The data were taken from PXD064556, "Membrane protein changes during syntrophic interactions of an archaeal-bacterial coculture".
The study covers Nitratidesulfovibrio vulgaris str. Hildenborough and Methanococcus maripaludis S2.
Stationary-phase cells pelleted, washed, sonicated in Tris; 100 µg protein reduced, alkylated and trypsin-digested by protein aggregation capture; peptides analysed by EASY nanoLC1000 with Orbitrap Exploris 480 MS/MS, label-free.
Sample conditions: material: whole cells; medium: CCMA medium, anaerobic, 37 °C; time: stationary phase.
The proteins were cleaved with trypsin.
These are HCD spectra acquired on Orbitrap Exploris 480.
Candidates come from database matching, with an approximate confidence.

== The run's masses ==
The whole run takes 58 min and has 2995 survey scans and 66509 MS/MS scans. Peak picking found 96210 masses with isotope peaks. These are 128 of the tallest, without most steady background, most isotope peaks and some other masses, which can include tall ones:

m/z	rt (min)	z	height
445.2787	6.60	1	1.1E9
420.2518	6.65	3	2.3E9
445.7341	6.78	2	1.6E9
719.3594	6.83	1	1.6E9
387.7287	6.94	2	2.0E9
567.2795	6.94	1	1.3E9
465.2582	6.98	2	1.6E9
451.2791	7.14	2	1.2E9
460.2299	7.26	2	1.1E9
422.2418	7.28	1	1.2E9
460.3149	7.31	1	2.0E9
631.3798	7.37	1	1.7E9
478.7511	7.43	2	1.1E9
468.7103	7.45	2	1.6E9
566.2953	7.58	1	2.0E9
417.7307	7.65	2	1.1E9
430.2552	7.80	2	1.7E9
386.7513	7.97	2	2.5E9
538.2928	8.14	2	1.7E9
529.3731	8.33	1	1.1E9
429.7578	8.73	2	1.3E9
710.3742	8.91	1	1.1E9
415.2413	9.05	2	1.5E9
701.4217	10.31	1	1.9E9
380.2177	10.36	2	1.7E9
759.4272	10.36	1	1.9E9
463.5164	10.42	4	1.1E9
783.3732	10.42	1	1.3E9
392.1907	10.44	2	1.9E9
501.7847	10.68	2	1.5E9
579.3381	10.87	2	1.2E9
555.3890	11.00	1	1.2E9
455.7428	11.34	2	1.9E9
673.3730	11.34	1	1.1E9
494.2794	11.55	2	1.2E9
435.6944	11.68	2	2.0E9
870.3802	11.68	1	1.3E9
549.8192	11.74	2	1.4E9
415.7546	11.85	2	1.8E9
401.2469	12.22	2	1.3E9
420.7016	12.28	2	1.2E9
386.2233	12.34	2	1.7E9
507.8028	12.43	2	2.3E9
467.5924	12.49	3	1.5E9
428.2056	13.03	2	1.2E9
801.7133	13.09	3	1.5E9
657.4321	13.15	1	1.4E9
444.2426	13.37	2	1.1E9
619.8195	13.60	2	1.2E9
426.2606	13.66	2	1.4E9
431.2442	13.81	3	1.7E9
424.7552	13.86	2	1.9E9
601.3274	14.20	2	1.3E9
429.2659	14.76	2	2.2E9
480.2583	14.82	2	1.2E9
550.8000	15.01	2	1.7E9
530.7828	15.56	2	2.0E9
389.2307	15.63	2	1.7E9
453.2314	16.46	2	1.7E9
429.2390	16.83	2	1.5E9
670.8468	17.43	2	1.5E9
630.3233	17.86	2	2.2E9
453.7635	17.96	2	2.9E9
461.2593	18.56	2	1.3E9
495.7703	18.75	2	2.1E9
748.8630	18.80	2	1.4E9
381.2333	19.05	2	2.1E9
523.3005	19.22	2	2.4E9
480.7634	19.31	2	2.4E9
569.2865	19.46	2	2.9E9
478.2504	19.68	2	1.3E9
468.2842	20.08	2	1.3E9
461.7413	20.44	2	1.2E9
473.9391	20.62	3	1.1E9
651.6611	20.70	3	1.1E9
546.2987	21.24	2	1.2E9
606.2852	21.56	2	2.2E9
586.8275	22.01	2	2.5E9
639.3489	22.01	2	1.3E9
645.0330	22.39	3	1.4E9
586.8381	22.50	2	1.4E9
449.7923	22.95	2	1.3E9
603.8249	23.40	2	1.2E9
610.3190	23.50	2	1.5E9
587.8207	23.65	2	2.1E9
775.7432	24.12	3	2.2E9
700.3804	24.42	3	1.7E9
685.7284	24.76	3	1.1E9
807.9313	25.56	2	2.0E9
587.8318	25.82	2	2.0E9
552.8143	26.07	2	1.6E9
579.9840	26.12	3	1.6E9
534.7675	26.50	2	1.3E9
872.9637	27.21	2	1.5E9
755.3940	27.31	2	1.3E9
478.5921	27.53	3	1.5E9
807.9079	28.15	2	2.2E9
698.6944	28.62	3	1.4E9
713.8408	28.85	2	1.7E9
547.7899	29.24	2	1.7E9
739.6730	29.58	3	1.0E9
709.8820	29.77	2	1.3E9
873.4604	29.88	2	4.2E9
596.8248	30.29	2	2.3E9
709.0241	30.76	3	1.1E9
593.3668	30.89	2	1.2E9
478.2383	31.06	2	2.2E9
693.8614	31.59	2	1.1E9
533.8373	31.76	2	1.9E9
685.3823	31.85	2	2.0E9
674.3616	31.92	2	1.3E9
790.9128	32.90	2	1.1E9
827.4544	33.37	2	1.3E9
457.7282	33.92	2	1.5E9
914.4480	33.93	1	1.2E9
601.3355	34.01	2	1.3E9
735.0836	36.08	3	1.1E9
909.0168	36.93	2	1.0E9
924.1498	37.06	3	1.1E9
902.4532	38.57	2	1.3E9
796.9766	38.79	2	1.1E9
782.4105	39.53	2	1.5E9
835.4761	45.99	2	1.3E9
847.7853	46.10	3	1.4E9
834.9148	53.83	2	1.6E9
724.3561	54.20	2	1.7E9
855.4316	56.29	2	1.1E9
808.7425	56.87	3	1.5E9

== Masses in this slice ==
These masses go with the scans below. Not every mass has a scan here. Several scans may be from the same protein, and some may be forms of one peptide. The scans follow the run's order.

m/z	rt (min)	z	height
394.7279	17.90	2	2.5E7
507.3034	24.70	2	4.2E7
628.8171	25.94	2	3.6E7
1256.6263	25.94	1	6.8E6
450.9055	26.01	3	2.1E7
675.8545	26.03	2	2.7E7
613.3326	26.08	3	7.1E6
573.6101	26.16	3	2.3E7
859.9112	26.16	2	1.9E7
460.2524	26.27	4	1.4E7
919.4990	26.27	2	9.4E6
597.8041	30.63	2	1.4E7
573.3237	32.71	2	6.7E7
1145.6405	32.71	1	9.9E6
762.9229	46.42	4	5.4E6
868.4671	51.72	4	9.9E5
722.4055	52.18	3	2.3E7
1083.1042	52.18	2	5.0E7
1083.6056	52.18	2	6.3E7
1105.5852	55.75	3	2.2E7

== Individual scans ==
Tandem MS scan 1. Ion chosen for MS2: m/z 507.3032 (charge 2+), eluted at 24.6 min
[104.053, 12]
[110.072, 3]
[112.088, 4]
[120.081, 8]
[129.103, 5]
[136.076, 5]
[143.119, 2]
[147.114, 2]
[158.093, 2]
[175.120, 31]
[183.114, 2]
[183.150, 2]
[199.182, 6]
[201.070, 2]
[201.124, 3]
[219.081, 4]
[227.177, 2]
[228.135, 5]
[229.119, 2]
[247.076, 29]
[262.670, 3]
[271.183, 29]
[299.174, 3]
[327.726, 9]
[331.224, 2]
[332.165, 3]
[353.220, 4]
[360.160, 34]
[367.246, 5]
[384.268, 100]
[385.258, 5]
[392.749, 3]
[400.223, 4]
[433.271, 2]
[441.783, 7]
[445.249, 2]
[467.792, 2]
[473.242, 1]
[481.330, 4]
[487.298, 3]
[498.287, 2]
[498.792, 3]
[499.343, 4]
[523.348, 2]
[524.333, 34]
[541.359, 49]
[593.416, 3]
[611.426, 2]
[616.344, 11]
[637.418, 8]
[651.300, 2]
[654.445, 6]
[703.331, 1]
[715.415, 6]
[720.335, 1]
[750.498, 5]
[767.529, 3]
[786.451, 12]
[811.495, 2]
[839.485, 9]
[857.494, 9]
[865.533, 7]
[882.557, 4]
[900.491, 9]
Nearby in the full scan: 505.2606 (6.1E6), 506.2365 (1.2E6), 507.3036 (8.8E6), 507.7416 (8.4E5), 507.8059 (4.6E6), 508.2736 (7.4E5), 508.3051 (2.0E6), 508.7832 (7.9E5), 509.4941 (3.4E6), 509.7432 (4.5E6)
Likeliest peptide: MDLLPIRR (high)
Source protein: IMP cyclohydrolase, putative (DVU_3235, Q726C1, Nitratidesulfovibrio vulgaris)
Peak assignments: 175.120 (y1); 331.224 (y2); 541.359 (y4); 271.183 (y4++); 654.445 (y5); 327.726 (y5++); 767.529 (y6); 384.268 (y6++); 882.557 (y7); 441.783 (y7++); 247.076 (b2); 360.160 (b3); 473.242 (b4); 839.485 (b7); 158.093 (y1-NH3); 523.348 (y4-H2O); 524.333 (y4-NH3); 262.670 (y4-NH3++); 637.418 (y5-NH3); 750.498 (y6-NH3); 865.533 (y7-NH3); 433.271 (y7-NH3++); 219.081 (a2); 332.165 (a3); 445.249 (a4); 811.495 (a7); 498.792 (precursor-NH3++); 199.182 (LL-CO internal); 201.124 (DL-CO internal); 227.177 (LL internal); 229.119 (DL internal); 367.246 (PIR internal); 104.053 (M immonium); 112.088 (R-NH3 immonium)

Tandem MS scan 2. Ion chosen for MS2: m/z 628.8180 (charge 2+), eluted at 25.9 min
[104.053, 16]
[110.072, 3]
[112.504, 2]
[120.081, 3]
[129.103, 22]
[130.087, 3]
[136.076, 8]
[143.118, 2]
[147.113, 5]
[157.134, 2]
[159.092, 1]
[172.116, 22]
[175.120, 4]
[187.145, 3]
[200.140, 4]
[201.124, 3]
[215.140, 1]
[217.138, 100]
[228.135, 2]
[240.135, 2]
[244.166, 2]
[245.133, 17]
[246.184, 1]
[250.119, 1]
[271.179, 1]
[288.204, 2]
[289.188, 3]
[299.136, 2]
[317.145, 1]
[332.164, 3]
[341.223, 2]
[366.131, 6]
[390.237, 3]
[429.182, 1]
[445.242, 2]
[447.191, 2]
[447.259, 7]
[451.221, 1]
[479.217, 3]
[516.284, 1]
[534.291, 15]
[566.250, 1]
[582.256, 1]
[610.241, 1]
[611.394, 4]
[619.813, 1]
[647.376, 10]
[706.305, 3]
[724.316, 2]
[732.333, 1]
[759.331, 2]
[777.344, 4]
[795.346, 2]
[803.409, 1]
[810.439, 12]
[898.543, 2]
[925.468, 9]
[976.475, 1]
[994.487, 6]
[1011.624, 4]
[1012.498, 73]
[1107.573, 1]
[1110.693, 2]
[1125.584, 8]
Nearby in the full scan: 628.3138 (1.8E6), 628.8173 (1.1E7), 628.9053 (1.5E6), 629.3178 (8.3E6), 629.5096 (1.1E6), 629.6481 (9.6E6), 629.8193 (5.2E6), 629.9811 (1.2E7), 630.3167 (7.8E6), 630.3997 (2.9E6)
Likeliest peptide: MISDYLSGTAKA (high)
Source protein: IMP cyclohydrolase, putative (DVU_3235, Q726C1, Nitratidesulfovibrio vulgaris)
Peak assignments: 289.188 (y3); 390.237 (y4); 447.259 (y5); 534.291 (y6); 647.376 (y7); 810.439 (y8); 925.468 (y9); 1012.498 (y10); 1125.584 (y11); 245.133 (b2); 332.164 (b3); 447.191 (b4); 200.140 (y2-H2O); 201.124 (y2-NH3); 271.179 (y3-H2O); 516.284 (y6-H2O); 994.487 (y10-H2O); 1107.573 (y11-H2O); 429.182 (b4-H2O); 217.138 (a2); 619.813 (precursor-H2O++); 317.145 (SGTA internal); 366.131 (SDY internal); 479.217 (ISDY internal); 104.053 (M immonium); 136.076 (Y immonium)

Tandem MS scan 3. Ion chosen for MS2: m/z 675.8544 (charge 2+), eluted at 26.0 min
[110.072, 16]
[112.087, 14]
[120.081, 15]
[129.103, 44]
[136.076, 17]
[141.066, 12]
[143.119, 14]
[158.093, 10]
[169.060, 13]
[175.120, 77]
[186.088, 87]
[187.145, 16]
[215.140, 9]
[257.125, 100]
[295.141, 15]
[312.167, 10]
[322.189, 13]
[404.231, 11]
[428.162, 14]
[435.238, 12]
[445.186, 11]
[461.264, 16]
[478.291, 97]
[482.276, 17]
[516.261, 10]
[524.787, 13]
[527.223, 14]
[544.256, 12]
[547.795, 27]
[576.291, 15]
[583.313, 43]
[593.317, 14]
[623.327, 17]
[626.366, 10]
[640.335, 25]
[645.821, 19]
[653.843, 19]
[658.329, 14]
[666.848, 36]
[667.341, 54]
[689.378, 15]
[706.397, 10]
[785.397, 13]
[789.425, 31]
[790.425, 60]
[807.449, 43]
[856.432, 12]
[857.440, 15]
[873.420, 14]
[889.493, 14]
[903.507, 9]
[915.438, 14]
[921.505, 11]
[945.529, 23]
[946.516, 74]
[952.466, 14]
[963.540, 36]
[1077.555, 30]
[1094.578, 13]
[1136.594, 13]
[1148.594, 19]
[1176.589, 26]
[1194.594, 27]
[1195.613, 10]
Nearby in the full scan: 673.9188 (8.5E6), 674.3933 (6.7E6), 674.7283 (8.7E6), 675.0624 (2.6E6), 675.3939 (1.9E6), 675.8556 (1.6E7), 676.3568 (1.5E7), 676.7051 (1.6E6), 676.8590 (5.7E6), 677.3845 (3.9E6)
Likeliest peptide: ANAMGVTLDFRR (high)
Source protein: IMP cyclohydrolase, putative (DVU_3235, Q726C1, Nitratidesulfovibrio vulgaris)
Peak assignments: 175.120 (y1); 478.291 (y3); 593.317 (y4); 706.397 (y5); 807.449 (y6); 404.231 (y6++); 963.540 (y8); 482.276 (y8++); 1094.578 (y9); 547.795 (y9++); 583.313 (y10++); 640.335 (y11++); 186.088 (b2); 257.125 (b3); 445.186 (b5); 544.256 (b6); 873.420 (b9); 1176.589 (b11); 461.264 (y3-NH3); 576.291 (y4-NH3); 689.378 (y5-NH3); 790.425 (y6-NH3); 889.493 (y7-NH3); 945.529 (y8-H2O); 946.516 (y8-NH3); 1077.555 (y9-NH3); 1148.594 (y10-NH3); 169.060 (b2-NH3); 428.162 (b5-NH3); 158.093 (a2); 516.261 (a6); 666.848 (precursor-H2O++); 667.341 (precursor-NH3++); 187.145 (TL-CO internal); 215.140 (TL internal); 112.087 (R-NH3 immonium); 120.081 (F immonium)

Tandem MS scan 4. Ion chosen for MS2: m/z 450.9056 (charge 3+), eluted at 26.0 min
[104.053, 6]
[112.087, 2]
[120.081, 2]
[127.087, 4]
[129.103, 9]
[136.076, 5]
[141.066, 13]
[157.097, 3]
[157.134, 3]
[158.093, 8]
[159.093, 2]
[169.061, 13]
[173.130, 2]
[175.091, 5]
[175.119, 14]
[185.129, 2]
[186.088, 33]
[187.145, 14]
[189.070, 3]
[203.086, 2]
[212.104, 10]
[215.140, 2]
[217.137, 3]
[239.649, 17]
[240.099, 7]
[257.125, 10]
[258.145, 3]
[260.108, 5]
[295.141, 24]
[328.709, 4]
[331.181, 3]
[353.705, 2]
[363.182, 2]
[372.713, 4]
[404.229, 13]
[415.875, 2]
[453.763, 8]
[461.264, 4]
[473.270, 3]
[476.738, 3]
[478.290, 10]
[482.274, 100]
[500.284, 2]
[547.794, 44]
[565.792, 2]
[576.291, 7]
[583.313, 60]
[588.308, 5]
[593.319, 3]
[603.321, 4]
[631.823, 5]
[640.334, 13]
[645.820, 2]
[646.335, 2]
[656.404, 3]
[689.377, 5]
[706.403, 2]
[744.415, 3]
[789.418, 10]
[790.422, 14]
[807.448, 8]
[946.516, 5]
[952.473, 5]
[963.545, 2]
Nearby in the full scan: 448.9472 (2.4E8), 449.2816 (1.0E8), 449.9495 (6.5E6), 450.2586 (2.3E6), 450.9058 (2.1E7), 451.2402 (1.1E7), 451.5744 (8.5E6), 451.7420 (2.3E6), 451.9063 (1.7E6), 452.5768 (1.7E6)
The same neutral mass as scan 3, in a different charge state and at about the same time. Shared peaks include that scan's y5, y6, y6++, y8, y8++, y9++, y10++ and y11++.
Likeliest peptide: ANAMGVTLDFRR (high)
Source protein: IMP cyclohydrolase, putative (DVU_3235, Q726C1, Nitratidesulfovibrio vulgaris)
Peak assignments: 175.119 (y1); 478.290 (y3); 239.649 (y3++); 593.319 (y4); 706.403 (y5); 353.705 (y5++); 807.448 (y6); 404.229 (y6++); 453.763 (y7++); 963.545 (y8); 482.274 (y8++); 547.794 (y9++); 583.313 (y10++); 640.334 (y11++); 186.088 (b2); 257.125 (b3); 461.264 (y3-NH3); 576.291 (y4-NH3); 689.377 (y5-NH3); 790.422 (y6-NH3); 946.516 (y8-NH3); 473.270 (y8-H2O++); 631.823 (y11-NH3++); 169.061 (b2-NH3); 240.099 (b3-NH3); 158.093 (a2); 129.103 (GV-CO internal); 157.097 (GV internal); 175.091 (AM-CO internal); 187.145 (TL-CO internal); 189.070 (MG internal); 203.086 (AM internal); 215.140 (TL internal); 258.145 (GVT internal); 260.108 (AMG internal); 104.053 (M immonium); 112.087 (R-NH3 immonium); 120.081 (F immonium)

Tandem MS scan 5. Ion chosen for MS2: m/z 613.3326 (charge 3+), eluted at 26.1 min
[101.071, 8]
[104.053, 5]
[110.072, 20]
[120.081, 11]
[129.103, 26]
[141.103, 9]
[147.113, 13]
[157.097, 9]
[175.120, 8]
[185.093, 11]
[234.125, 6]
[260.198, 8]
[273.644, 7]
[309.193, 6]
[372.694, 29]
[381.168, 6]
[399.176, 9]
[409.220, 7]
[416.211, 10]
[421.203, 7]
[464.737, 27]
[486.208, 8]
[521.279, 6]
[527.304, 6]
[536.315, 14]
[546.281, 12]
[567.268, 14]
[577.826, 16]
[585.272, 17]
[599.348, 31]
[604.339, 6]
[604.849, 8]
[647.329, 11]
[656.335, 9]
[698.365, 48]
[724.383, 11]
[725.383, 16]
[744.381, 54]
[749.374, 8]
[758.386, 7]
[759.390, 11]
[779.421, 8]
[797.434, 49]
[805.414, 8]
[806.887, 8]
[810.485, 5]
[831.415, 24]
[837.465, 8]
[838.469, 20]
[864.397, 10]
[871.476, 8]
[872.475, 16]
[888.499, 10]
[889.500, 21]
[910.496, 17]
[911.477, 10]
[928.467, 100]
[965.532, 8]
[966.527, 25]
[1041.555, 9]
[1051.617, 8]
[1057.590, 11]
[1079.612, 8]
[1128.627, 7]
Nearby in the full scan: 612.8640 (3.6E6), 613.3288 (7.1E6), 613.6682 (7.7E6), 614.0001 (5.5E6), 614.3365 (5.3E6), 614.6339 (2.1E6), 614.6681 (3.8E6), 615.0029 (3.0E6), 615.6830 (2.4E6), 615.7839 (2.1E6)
Likeliest peptide: NFHSVLVLPSPTHYAR (high)
Source protein: IMP cyclohydrolase, putative (DVU_3235, Q726C1, Nitratidesulfovibrio vulgaris)
Peak assignments: 175.120 (y1); 409.220 (y3); 546.281 (y4); 273.644 (y4++); 647.329 (y5); 744.381 (y6); 372.694 (y6++); 831.415 (y7); 416.211 (y7++); 928.467 (y8); 464.737 (y8++); 1041.555 (y9); 521.279 (y9++); 399.176 (b3); 486.208 (b4); 698.365 (b6); 797.434 (b7); 381.168 (b3-H2O); 567.268 (b5-H2O); 779.421 (b7-H2O); 234.125 (a2); 157.097 (PS-CO internal); 185.093 (PS internal); 110.072 (H immonium); 120.081 (F immonium)

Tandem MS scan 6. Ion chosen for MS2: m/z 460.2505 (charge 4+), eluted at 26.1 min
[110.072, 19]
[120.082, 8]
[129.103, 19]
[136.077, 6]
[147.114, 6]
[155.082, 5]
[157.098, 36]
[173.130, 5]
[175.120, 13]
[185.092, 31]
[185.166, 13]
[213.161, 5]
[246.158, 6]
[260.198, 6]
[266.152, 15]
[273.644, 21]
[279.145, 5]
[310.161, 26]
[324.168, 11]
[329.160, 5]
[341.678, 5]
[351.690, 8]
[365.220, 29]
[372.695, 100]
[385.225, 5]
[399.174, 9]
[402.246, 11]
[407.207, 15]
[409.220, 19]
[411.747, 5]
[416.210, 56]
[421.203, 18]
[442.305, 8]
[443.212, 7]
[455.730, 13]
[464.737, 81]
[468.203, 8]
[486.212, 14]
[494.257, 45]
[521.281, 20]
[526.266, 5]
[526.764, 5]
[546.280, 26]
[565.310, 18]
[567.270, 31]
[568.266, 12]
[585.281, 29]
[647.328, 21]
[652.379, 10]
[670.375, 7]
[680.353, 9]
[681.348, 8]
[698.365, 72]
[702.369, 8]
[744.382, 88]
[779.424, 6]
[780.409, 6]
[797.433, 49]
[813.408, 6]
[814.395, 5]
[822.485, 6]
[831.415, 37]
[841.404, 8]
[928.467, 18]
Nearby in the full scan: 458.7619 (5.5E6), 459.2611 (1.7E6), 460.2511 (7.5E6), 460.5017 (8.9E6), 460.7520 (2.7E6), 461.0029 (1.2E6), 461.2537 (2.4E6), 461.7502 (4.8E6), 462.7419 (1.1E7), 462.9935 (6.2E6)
Same neutral mass as scan 5, at another charge and at about the same time. The peaks in common include that scan's y5, y6, y6++, y7, y7++, y8, y8++ and y9++.
Likeliest peptide: NFHSVLVLPSPTHYAR (high)
Source protein: IMP cyclohydrolase, putative (DVU_3235, Q726C1, Nitratidesulfovibrio vulgaris)
Peak assignments: 175.120 (y1); 246.158 (y2); 409.220 (y3); 546.280 (y4); 273.644 (y4++); 647.328 (y5); 324.168 (y5++); 744.382 (y6); 372.695 (y6++); 831.415 (y7); 416.210 (y7++); 928.467 (y8); 464.737 (y8++); 310.161 (y8+++); 521.281 (y9++); 486.212 (b4); 585.281 (b5); 698.365 (b6); 797.433 (b7); 813.408 (y7-H2O); 814.395 (y7-NH3); 407.207 (y7-H2O++); 455.730 (y8-H2O++); 468.203 (b4-H2O); 567.270 (b5-H2O); 680.353 (b6-H2O); 779.424 (b7-H2O); 780.409 (b7-NH3); 670.375 (a6); 157.098 (PS-CO internal); 185.092 (PS internal); 185.166 (VL-CO internal); 213.161 (VL internal); 110.072 (H immonium); 120.082 (F immonium); 136.077 (Y immonium)

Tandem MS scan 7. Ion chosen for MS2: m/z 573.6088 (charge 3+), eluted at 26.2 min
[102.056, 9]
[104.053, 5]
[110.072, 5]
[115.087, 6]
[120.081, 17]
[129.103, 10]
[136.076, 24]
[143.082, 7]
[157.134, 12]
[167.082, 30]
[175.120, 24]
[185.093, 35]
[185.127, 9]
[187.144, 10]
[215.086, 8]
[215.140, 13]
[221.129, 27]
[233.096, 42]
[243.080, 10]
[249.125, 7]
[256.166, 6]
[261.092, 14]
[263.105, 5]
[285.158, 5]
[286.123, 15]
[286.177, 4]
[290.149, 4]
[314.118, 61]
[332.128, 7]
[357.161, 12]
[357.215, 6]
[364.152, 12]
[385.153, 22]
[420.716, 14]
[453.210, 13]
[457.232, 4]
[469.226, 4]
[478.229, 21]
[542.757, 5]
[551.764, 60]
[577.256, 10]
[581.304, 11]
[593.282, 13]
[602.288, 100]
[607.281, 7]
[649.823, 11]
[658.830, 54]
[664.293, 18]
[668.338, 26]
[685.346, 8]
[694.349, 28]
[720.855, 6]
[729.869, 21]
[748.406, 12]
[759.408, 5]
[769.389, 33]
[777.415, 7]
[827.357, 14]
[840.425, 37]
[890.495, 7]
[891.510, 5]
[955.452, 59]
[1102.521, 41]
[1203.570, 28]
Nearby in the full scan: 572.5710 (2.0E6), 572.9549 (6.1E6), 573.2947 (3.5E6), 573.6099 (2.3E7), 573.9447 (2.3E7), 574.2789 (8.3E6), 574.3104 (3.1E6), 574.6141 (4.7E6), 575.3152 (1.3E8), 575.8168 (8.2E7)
Likeliest peptide: EMAALTFDATSKYDR (high)
Source protein: IMP cyclohydrolase, putative (DVU_3235, Q726C1, Nitratidesulfovibrio vulgaris)
Peak assignments: 175.120 (y1); 290.149 (y2); 453.210 (y3); 581.304 (y4); 668.338 (y5); 769.389 (y6); 840.425 (y7); 420.716 (y7++); 955.452 (y8); 478.229 (y8++); 1102.521 (y9); 551.764 (y9++); 1203.570 (y10); 602.288 (y10++); 658.830 (y11++); 694.349 (y12++); 729.869 (y13++); 261.092 (b2); 332.128 (b3); 469.226 (y8-H2O++); 542.757 (y9-H2O++); 593.282 (y10-H2O++); 649.823 (y11-H2O++); 685.346 (y12-H2O++); 720.855 (y13-H2O++); 243.080 (b2-H2O); 314.118 (b3-H2O); 385.153 (b4-H2O); 102.056 (a1); 233.096 (a2); 115.087 (AA-CO internal); 143.082 (AA internal); 157.134 (AL-CO internal); 185.127 (AL internal); 187.144 (LT-CO internal); 215.140 (LT internal); 221.129 (TF-CO internal); 249.125 (TF internal); 256.166 (AAL internal); 263.105 (FD internal); 286.177 (ALT internal); 357.215 (AALT internal); 364.152 (TFD internal); 104.053 (M immonium); 120.081 (F immonium); 136.076 (Y immonium)
Probable co-eluting peptide: KGDVLYTIYSGSEER, charge 3, m/z 572.95; its peaks: 577.256 (y5); 664.293 (y6); 777.415 (b7); 827.357 (y7)

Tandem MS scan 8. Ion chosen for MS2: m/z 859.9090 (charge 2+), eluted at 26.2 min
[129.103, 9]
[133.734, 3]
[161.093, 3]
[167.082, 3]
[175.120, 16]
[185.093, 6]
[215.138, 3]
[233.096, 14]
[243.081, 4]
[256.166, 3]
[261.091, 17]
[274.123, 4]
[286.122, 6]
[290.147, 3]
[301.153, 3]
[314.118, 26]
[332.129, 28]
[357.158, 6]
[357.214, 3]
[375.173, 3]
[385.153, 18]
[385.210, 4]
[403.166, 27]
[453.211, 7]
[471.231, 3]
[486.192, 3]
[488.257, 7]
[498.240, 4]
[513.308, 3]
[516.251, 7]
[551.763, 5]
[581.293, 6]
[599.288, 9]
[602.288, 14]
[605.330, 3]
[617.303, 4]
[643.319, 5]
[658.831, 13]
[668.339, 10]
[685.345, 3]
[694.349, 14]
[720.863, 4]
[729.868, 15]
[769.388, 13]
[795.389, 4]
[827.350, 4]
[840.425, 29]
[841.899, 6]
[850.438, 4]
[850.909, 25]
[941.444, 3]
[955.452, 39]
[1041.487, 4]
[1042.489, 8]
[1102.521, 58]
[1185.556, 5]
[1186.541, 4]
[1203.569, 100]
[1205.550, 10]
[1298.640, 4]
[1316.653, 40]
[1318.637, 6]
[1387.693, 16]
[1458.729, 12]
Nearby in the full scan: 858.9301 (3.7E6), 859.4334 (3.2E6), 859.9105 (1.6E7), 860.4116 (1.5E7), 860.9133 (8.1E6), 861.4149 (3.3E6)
The same neutral mass as scan 7, at another charge and at about the same time. The peaks in common include scan 7's y8, y9, y9++, y10, y10++, y11++, y12++ and y13++.
Likeliest peptide: EMAALTFDATSKYDR (high)
Source protein: IMP cyclohydrolase, putative (DVU_3235, Q726C1, Nitratidesulfovibrio vulgaris)
Peak assignments: 175.120 (y1); 290.147 (y2); 453.211 (y3); 668.339 (y5); 769.388 (y6); 840.425 (y7); 955.452 (y8); 1102.521 (y9); 551.763 (y9++); 1203.569 (y10); 602.288 (y10++); 1316.653 (y11); 658.831 (y11++); 1387.693 (y12); 694.349 (y12++); 1458.729 (y13); 729.868 (y13++); 795.389 (y14++); 261.091 (b2); 332.129 (b3); 403.166 (b4); 516.251 (b5); 617.303 (b6); 1185.556 (y10-H2O); 1186.541 (y10-NH3); 1298.640 (y11-H2O); 685.345 (y12-H2O++); 720.863 (y13-H2O++); 243.081 (b2-H2O); 314.118 (b3-H2O); 385.153 (b4-H2O); 498.240 (b5-H2O); 599.288 (b6-H2O); 233.096 (a2); 375.173 (a4); 488.257 (a5); 850.909 (precursor-H2O++); 215.138 (LT internal); 256.166 (AAL internal); 274.123 (MAA internal); 357.214 (AALT internal)

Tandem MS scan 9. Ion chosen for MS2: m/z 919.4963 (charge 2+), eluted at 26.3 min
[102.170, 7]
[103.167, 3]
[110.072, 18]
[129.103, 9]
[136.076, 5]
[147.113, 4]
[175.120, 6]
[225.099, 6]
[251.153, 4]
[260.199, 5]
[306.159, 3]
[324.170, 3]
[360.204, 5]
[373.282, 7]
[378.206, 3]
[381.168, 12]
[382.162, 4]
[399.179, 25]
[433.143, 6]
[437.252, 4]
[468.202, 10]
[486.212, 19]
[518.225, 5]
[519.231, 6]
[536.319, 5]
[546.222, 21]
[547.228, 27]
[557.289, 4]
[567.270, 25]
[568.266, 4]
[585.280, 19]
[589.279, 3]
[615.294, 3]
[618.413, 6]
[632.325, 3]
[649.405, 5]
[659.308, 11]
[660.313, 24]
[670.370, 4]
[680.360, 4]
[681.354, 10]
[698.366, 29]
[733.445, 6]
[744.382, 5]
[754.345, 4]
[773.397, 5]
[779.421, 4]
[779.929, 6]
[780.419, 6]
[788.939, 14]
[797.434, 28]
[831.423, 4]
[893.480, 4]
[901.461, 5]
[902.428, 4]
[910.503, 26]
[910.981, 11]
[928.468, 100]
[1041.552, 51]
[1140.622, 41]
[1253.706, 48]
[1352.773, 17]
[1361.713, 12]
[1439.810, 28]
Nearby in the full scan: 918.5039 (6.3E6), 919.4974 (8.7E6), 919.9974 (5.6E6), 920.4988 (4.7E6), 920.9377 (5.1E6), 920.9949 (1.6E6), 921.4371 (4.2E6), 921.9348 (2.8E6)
Same neutral mass as scan 5, at another charge and at about the same time. The peaks in common include that scan's b3, b4, b6, b7, y1, y6, y8 and y9.
Likeliest peptide: NFHSVLVLPSPTHYAR (high)
Source protein: IMP cyclohydrolase, putative (DVU_3235, Q726C1, Nitratidesulfovibrio vulgaris)
Peak assignments: 175.120 (y1); 744.382 (y6); 928.468 (y8); 1041.552 (y9); 1140.622 (y10); 1253.706 (y11); 1352.773 (y12); 1439.810 (y13); 788.939 (y14++); 399.179 (b3); 486.212 (b4); 585.280 (b5); 698.366 (b6); 797.434 (b7); 779.929 (y14-H2O++); 381.168 (b3-H2O); 468.202 (b4-H2O); 567.270 (b5-H2O); 680.360 (b6-H2O); 779.421 (b7-H2O); 557.289 (a5); 670.370 (a6); 910.981 (precursor-NH3++); 225.099 (HS internal); 306.159 (HSV-H2O internal); 324.170 (HSV internal); 437.252 (HSVL internal); 110.072 (H immonium); 136.076 (Y immonium)

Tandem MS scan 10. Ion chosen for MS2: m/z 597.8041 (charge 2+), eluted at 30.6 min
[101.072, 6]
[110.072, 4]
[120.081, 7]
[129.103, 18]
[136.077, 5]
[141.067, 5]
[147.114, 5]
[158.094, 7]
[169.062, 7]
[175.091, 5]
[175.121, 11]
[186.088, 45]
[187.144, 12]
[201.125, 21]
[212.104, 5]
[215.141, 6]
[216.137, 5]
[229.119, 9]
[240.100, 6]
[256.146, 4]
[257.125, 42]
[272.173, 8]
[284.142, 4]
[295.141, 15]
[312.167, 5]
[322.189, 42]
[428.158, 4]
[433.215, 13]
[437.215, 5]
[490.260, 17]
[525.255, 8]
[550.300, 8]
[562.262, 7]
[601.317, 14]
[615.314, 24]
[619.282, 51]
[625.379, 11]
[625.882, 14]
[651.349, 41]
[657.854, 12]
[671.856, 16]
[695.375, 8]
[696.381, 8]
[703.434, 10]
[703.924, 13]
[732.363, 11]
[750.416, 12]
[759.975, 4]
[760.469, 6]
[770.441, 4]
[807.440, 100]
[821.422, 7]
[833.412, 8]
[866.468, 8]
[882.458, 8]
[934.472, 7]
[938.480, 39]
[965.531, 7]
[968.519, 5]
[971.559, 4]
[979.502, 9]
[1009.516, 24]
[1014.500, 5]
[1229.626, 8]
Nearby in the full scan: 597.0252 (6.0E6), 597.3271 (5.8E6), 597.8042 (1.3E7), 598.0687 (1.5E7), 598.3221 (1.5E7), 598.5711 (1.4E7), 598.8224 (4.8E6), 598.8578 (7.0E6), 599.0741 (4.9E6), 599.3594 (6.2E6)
Compared with scan 3, this peptide measures about 156.10 Da lighter. Recurring here: that scan's b2, b3 and y1. Shifted by that mass: that scan's y3 to 322.189 (y2 here), y4 to 437.215 (y3 here), y5 to 550.300 (y4 here), y6 to 651.349 (y5 here), y8 to 807.440 (y7 here).
Likeliest peptide: ANAMGVTLDFR (high)
Source protein: IMP cyclohydrolase, putative (DVU_3235, Q726C1, Nitratidesulfovibrio vulgaris)
Peak assignments: 175.121 (y1); 322.189 (y2); 437.215 (y3); 550.300 (y4); 651.349 (y5); 750.416 (y6); 807.440 (y7); 938.480 (y8); 1009.516 (y9); 186.088 (b2); 257.125 (b3); 169.062 (b2-NH3); 240.100 (b3-NH3); 428.158 (b5-NH3); 158.094 (a2); 187.144 (TL-CO internal); 201.125 (VT internal); 215.141 (TL internal); 229.119 (LD internal); 120.081 (F immonium)
Probable co-eluting peptide: SKAELLEHTGYIITTLGENGSR, charge 4, m/z 598.07; its peaks: 216.137 (b2); 433.215 (y4); 562.262 (y5); 619.282 (y6); 732.363 (y7); 833.412 (y8); 1229.626 (b11)

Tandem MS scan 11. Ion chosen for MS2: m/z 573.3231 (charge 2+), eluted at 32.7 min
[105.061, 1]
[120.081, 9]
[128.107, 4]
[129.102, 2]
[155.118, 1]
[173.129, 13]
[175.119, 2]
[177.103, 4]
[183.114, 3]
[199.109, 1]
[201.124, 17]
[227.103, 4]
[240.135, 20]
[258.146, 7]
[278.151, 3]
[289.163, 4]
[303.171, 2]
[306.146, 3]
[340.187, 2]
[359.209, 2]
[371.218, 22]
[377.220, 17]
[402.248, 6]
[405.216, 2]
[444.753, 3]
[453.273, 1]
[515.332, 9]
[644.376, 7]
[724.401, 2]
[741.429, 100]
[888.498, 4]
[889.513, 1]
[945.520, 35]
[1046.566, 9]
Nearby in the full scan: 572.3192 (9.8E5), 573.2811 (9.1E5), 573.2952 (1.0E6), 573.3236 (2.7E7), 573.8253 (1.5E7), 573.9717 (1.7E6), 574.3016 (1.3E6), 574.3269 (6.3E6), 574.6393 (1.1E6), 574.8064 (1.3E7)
Likeliest peptide: VTGFPEILGGR (high)
Source protein: IMP cyclohydrolase, putative (DVU_3235, Q726C1, Nitratidesulfovibrio vulgaris)
Peak assignments: 175.119 (y1); 289.163 (y3); 402.248 (y4); 515.332 (y5); 644.376 (y6); 741.429 (y7); 371.218 (y7++); 888.498 (y8); 444.753 (y8++); 945.520 (y9); 1046.566 (y10); 201.124 (b2); 258.146 (b3); 405.216 (b4); 724.401 (y7-NH3); 183.114 (b2-H2O); 240.135 (b3-H2O); 173.129 (a2); 377.220 (a4); 199.109 (PE-CO internal); 227.103 (PE internal); 306.146 (TGF internal); 340.187 (PEI internal); 453.273 (PEIL internal); 120.081 (F immonium)

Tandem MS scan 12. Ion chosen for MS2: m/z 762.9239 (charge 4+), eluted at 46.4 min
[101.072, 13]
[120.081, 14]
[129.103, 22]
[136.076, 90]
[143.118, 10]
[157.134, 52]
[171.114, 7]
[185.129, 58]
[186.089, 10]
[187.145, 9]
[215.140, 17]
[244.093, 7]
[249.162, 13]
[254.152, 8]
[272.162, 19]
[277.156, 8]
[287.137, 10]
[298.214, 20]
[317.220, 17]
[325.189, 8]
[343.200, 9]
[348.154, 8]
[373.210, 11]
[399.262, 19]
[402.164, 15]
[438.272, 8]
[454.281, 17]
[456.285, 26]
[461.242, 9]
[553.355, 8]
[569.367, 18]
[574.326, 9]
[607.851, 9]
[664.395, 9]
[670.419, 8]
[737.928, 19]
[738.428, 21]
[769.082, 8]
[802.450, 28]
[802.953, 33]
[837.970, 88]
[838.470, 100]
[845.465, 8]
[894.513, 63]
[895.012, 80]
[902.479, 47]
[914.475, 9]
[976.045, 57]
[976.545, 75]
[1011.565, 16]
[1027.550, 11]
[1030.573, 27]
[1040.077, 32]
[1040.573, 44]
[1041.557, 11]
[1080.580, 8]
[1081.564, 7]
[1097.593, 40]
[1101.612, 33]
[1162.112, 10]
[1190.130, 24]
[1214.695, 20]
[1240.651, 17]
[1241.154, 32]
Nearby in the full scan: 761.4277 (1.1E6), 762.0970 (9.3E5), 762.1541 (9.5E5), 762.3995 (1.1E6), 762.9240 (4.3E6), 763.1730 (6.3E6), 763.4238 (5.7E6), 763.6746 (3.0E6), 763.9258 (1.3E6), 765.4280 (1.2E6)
Likeliest peptide: ALITGITGQDGAYLAEFLLAKGYEVHGIK (high)
Source protein: GDP-mannose 4,6-dehydratase (gmd, Q72EX0, Nitratidesulfovibrio vulgaris)
Peak assignments: 317.220 (y3); 454.281 (y4); 553.355 (y5); 845.465 (y7); 902.479 (y8); 1030.573 (y9); 1101.612 (y10); 1214.695 (y11); 607.851 (y11++); 664.395 (y12++); 737.928 (y13++); 802.450 (y14++); 837.970 (y15++); 894.513 (y16++); 976.045 (y17++); 1011.565 (y18++); 1040.077 (y19++); 1097.593 (y20++); 1190.130 (y22++); 1240.651 (y23++); 185.129 (b2); 298.214 (b3); 399.262 (b4); 456.285 (b5); 569.367 (b6); 670.419 (b7); 1027.550 (b11); 129.103 (y1-H2O); 438.272 (b5-H2O); 838.470 (b9-NH3); 1080.580 (b12-H2O); 1081.564 (b12-NH3); 157.134 (a2); 143.118 (GI-CO internal); 171.114 (GI internal); 186.089 (GQ internal); 187.145 (IT-CO internal); 215.140 (IT internal); 244.093 (QD internal); 249.162 (YL-CO internal); 254.152 (ITG-H2O internal); 272.162 (ITG internal); 277.156 (YL internal); 287.137 (TGQ internal); 373.210 (TGIT internal); 402.164 (TGQD internal); 461.242 (LAEF internal); 101.072 (Q immonium); 120.081 (F immonium); 136.076 (Y immonium); 738.428 (y13++ isotope); 802.953 (y14++ isotope); 895.012 (y16++ isotope); 976.545 (y17++ isotope); 1040.573 (y19++ isotope); 1241.154 (y23++ isotope)

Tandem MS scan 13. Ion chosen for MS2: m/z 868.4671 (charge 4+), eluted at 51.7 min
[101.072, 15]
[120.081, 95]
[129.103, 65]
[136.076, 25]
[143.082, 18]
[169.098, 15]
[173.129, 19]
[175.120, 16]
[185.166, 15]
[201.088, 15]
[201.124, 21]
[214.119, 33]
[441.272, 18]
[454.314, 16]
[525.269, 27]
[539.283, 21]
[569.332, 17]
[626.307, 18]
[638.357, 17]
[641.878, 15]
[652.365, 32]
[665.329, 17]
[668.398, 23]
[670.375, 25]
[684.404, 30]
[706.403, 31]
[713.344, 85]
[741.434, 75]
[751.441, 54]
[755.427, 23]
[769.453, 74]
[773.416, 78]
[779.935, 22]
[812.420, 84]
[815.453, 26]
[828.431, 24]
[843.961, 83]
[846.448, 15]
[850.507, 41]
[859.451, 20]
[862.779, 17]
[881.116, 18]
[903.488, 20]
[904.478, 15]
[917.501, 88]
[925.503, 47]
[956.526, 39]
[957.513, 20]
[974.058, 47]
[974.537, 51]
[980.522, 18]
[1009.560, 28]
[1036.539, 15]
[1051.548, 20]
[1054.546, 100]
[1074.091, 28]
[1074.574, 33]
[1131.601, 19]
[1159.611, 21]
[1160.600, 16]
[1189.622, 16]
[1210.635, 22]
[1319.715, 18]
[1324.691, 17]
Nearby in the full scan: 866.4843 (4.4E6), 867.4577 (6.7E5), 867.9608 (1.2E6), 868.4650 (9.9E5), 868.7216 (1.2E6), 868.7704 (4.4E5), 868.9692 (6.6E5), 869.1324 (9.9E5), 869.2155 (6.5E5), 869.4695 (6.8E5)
Likeliest peptide: RALLSATDKGGLVEFAGFLAENGVELVSTGGTYK (high)
Source protein: IMP cyclohydrolase, putative (DVU_3235, Q726C1, Nitratidesulfovibrio vulgaris)
Peak assignments: 525.269 (y5); 713.344 (y7); 812.420 (y8); 925.503 (y9); 1054.546 (y10); 1210.635 (y12); 1324.691 (y13); 454.314 (b4); 641.878 (b13++); 706.403 (b14++); 779.935 (b15++); 815.453 (b16++); 843.961 (b17++); 917.501 (b18++); 1009.560 (b20++); 1074.091 (b21++); 1159.611 (b23++); 773.416 (b23+++); 129.103 (y1-H2O); 1036.539 (y10-H2O); 173.129 (LS-CO internal); 201.088 (AE internal); 201.124 (LS internal); 441.272 (VELV internal); 120.081 (F immonium); 136.076 (Y immonium)

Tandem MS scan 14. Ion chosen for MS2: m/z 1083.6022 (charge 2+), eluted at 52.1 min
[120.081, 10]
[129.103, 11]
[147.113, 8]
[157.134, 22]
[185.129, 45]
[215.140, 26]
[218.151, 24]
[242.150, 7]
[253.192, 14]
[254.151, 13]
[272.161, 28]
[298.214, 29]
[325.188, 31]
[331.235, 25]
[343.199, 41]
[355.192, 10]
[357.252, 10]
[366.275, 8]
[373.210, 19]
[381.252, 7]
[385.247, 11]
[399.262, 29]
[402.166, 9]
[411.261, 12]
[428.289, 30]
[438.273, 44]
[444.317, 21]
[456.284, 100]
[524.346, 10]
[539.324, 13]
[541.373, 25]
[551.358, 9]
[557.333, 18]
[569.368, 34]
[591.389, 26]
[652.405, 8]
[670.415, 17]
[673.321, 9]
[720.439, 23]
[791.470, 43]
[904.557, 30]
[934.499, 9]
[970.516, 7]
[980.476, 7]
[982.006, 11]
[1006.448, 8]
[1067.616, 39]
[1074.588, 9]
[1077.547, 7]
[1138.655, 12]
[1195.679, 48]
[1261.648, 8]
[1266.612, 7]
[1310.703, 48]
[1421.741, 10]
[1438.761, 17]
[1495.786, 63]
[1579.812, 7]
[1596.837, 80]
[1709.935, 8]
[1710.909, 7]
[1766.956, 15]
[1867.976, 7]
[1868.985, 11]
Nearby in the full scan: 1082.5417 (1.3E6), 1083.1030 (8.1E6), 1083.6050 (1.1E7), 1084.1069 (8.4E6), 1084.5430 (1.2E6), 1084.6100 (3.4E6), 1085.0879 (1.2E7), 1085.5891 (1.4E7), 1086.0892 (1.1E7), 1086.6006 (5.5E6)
Likeliest peptide: ALITGITGQDGAYLAEFLLAK at M+1 (high)
Source protein: GDP-mannose 4,6-dehydratase (gmd, Q72EX0, Nitratidesulfovibrio vulgaris)
Peak assignments: 147.113 (y1); 218.151 (y2); 331.235 (y3); 444.317 (y4); 591.389 (y5); 720.439 (y6); 791.470 (y7); 904.557 (y8); 1067.616 (y9); 1138.655 (y10); 1195.679 (y11); 1310.703 (y12); 1438.761 (y13); 1495.786 (y14); 1596.837 (y15); 1867.976 (y18); 934.499 (y18++); 185.129 (b2); 298.214 (b3); 399.262 (b4); 456.284 (b5); 569.368 (b6); 670.415 (b7); 970.516 (b10); 1261.648 (b13); 129.103 (y1-H2O); 1421.741 (y13-NH3); 1579.812 (y15-NH3); 381.252 (b4-H2O); 438.273 (b5-H2O); 551.358 (b6-H2O); 652.405 (b7-H2O); 157.134 (a2); 428.289 (a5); 541.373 (a6); 1074.588 (precursor-NH3++); 215.140 (IT internal); 254.151 (ITG-H2O internal); 272.161 (ITG internal); 373.210 (TGIT internal); 385.247 (LITG internal); 402.166 (TGQD internal); 120.081 (F immonium); 1868.985 (y18 isotope)

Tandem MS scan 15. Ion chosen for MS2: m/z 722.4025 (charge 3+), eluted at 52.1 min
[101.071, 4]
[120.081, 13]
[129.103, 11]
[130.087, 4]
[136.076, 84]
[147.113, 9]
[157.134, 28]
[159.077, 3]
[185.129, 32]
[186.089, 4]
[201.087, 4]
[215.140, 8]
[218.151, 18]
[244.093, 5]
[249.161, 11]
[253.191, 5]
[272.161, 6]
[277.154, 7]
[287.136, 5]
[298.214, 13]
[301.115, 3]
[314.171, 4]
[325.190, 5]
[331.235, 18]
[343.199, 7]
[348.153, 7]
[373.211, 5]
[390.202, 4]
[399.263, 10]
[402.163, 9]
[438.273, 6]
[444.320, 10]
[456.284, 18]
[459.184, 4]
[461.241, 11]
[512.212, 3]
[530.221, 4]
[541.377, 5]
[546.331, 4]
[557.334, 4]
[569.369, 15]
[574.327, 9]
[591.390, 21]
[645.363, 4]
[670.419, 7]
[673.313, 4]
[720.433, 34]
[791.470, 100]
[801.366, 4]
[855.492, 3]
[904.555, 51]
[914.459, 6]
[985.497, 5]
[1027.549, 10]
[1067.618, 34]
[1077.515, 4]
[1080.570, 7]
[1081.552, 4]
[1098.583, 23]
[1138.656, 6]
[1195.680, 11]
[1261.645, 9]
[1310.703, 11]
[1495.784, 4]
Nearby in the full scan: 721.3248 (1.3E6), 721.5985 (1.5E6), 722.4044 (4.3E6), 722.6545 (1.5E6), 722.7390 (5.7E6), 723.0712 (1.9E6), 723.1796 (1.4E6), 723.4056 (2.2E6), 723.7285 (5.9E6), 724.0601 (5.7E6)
Relative to scan 12, this peptide measures about 883.48 Da lighter. The peaks in common include that scan's b2, b3, b4, b5, b6, b7 and b11.
Likeliest peptide: ALITGITGQDGAYLAEFLLAK (high)
Source protein: GDP-mannose 4,6-dehydratase (gmd, Q72EX0, Nitratidesulfovibrio vulgaris)
Peak assignments: 147.113 (y1); 218.151 (y2); 331.235 (y3); 444.320 (y4); 591.390 (y5); 720.433 (y6); 791.470 (y7); 904.555 (y8); 1067.618 (y9); 1138.656 (y10); 1195.680 (y11); 1310.703 (y12); 1495.784 (y14); 185.129 (b2); 298.214 (b3); 399.263 (b4); 456.284 (b5); 569.369 (b6); 670.419 (b7); 855.492 (b9); 1027.549 (b11); 1098.583 (b12); 1261.645 (b13); 129.103 (y1-H2O); 130.087 (y1-NH3); 438.273 (b5-H2O); 1080.570 (b12-H2O); 1081.552 (b12-NH3); 157.134 (a2); 541.377 (a6); 159.077 (TG internal); 186.089 (GQ internal); 201.087 (AE internal); 215.140 (IT internal); 244.093 (QD internal); 249.161 (YL-CO internal); 272.161 (ITG internal); 277.154 (YL internal); 287.136 (TGQ internal); 301.115 (GQD internal); 314.171 (LAE internal); 373.211 (TGIT internal); 390.202 (EFL internal); 402.163 (TGQD internal); 461.241 (LAEF internal); 101.071 (Q immonium); 120.081 (F immonium); 136.076 (Y immonium)

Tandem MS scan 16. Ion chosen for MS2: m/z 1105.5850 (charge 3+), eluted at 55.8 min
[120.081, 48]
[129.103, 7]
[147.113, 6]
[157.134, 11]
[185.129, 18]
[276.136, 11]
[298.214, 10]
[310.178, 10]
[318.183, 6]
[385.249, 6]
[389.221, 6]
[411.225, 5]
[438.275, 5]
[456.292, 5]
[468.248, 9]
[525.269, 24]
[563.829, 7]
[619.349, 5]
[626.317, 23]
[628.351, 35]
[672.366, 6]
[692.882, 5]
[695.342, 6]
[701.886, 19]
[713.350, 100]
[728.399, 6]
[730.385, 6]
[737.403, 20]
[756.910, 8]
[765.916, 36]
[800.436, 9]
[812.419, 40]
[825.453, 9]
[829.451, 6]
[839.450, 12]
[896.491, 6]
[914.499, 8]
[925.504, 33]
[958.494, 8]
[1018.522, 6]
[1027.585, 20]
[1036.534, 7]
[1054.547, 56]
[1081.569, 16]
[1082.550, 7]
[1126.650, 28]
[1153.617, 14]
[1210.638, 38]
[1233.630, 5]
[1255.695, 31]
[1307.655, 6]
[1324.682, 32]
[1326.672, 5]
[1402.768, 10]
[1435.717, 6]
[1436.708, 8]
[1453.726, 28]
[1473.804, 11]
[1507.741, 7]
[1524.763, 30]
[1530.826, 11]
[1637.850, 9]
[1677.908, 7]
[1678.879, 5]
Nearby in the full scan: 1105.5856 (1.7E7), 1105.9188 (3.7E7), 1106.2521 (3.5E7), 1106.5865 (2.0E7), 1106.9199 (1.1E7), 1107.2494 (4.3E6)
Against scan 13, this peptide measures about 156.11 Da lighter. Shared peaks include scan 13's y5, y7, y8, y9, y10, y12 and y13. Shifted by that mass, divided by the ion's charge: scan 13's b4 to 298.214 (b3 here), b13++ to 563.829 (b12++ here), b14++ to 628.351 (b13++ here), b15++ to 701.886 (b14++ here), b16++ to 737.403 (b15++ here).
Likeliest peptide: ALLSATDKGGLVEFAGFLAENGVELVSTGGTYK (high)
Source protein: IMP cyclohydrolase, putative (DVU_3235, Q726C1, Nitratidesulfovibrio vulgaris)
Peak assignments: 147.113 (y1); 310.178 (y2); 411.225 (y3); 468.248 (y4); 525.269 (y5); 626.317 (y6); 713.350 (y7); 812.419 (y8); 925.504 (y9); 1054.547 (y10); 1153.617 (y11); 1210.638 (y12); 1324.682 (y13); 1453.726 (y14); 1524.763 (y15); 1637.850 (y16); 185.129 (b2); 298.214 (b3); 385.249 (b4); 672.366 (b7); 914.499 (b10); 1027.585 (b11); 1126.650 (b12); 563.829 (b12++); 1255.695 (b13); 628.351 (b13++); 1402.768 (b14); 701.886 (b14++); 1473.804 (b15); 737.403 (b15++); 1530.826 (b16); 765.916 (b16++); 1677.908 (b17); 839.450 (b17++); 1081.569 (b22++); 129.103 (y1-H2O); 695.342 (y7-H2O); 1036.534 (y10-H2O); 1307.655 (y13-NH3); 1435.717 (y14-H2O); 1436.708 (y14-NH3); 1507.741 (y15-NH3); 438.275 (b5-H2O); 896.491 (b10-H2O); 619.349 (b13-H2O++); 692.882 (b14-H2O++); 728.399 (b15-H2O++); 756.910 (b16-H2O++); 157.134 (a2); 276.136 (FAG internal); 318.183 (GFL internal); 389.221 (AGFL internal); 120.081 (F immonium)

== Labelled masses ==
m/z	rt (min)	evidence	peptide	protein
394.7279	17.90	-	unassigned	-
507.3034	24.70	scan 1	MDLLPIRR	IMP cyclohydrolase, putative (Q726C1)
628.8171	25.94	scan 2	MISDYLSGTAKA	IMP cyclohydrolase, putative (Q726C1)
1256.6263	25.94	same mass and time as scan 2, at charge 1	MISDYLSGTAKA	IMP cyclohydrolase, putative (Q726C1)
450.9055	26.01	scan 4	ANAMGVTLDFRR	IMP cyclohydrolase, putative (Q726C1)
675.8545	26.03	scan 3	ANAMGVTLDFRR	IMP cyclohydrolase, putative (Q726C1)
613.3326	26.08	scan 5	NFHSVLVLPSPTHYAR	IMP cyclohydrolase, putative (Q726C1)
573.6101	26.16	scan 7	EMAALTFDATSKYDR	IMP cyclohydrolase, putative (Q726C1)
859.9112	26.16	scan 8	EMAALTFDATSKYDR	IMP cyclohydrolase, putative (Q726C1)
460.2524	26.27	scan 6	NFHSVLVLPSPTHYAR	IMP cyclohydrolase, putative (Q726C1)
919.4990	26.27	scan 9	NFHSVLVLPSPTHYAR	IMP cyclohydrolase, putative (Q726C1)
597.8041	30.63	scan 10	ANAMGVTLDFR	IMP cyclohydrolase, putative (Q726C1)
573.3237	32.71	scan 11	VTGFPEILGGR	IMP cyclohydrolase, putative (Q726C1)
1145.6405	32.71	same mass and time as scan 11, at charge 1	VTGFPEILGGR	IMP cyclohydrolase, putative (Q726C1)
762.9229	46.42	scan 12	ALITGITGQDGAYLAEFLLAKGYEVHGIK	gmd
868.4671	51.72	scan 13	RALLSATDKGGLVEFAGFLAENGVELVSTGGTYK	IMP cyclohydrolase, putative (Q726C1)
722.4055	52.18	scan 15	ALITGITGQDGAYLAEFLLAK	gmd
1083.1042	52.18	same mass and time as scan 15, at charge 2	ALITGITGQDGAYLAEFLLAK	gmd
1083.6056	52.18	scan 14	ALITGITGQDGAYLAEFLLAK at M+1	gmd
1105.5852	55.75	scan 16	ALLSATDKGGLVEFAGFLAENGVELVSTGGTYK	IMP cyclohydrolase, putative (Q726C1)

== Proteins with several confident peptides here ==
- Scans 1, 2, 3, 4, 5, 6, 7, 8, 9, 10, 11, 13 and 16: 9 peptides of IMP cyclohydrolase, putative (DVU_3235, Q726C1, Nitratidesulfovibrio vulgaris). These scans cover residues 1-41, 56-66, 140-155 and 162-200 of its 200 residues.
- Scans 12, 14 and 15: 2 peptides of GDP-mannose 4,6-dehydratase (gmd, Q72EX0, Nitratidesulfovibrio vulgaris). These scans cover residues 4-32 of its 381 residues.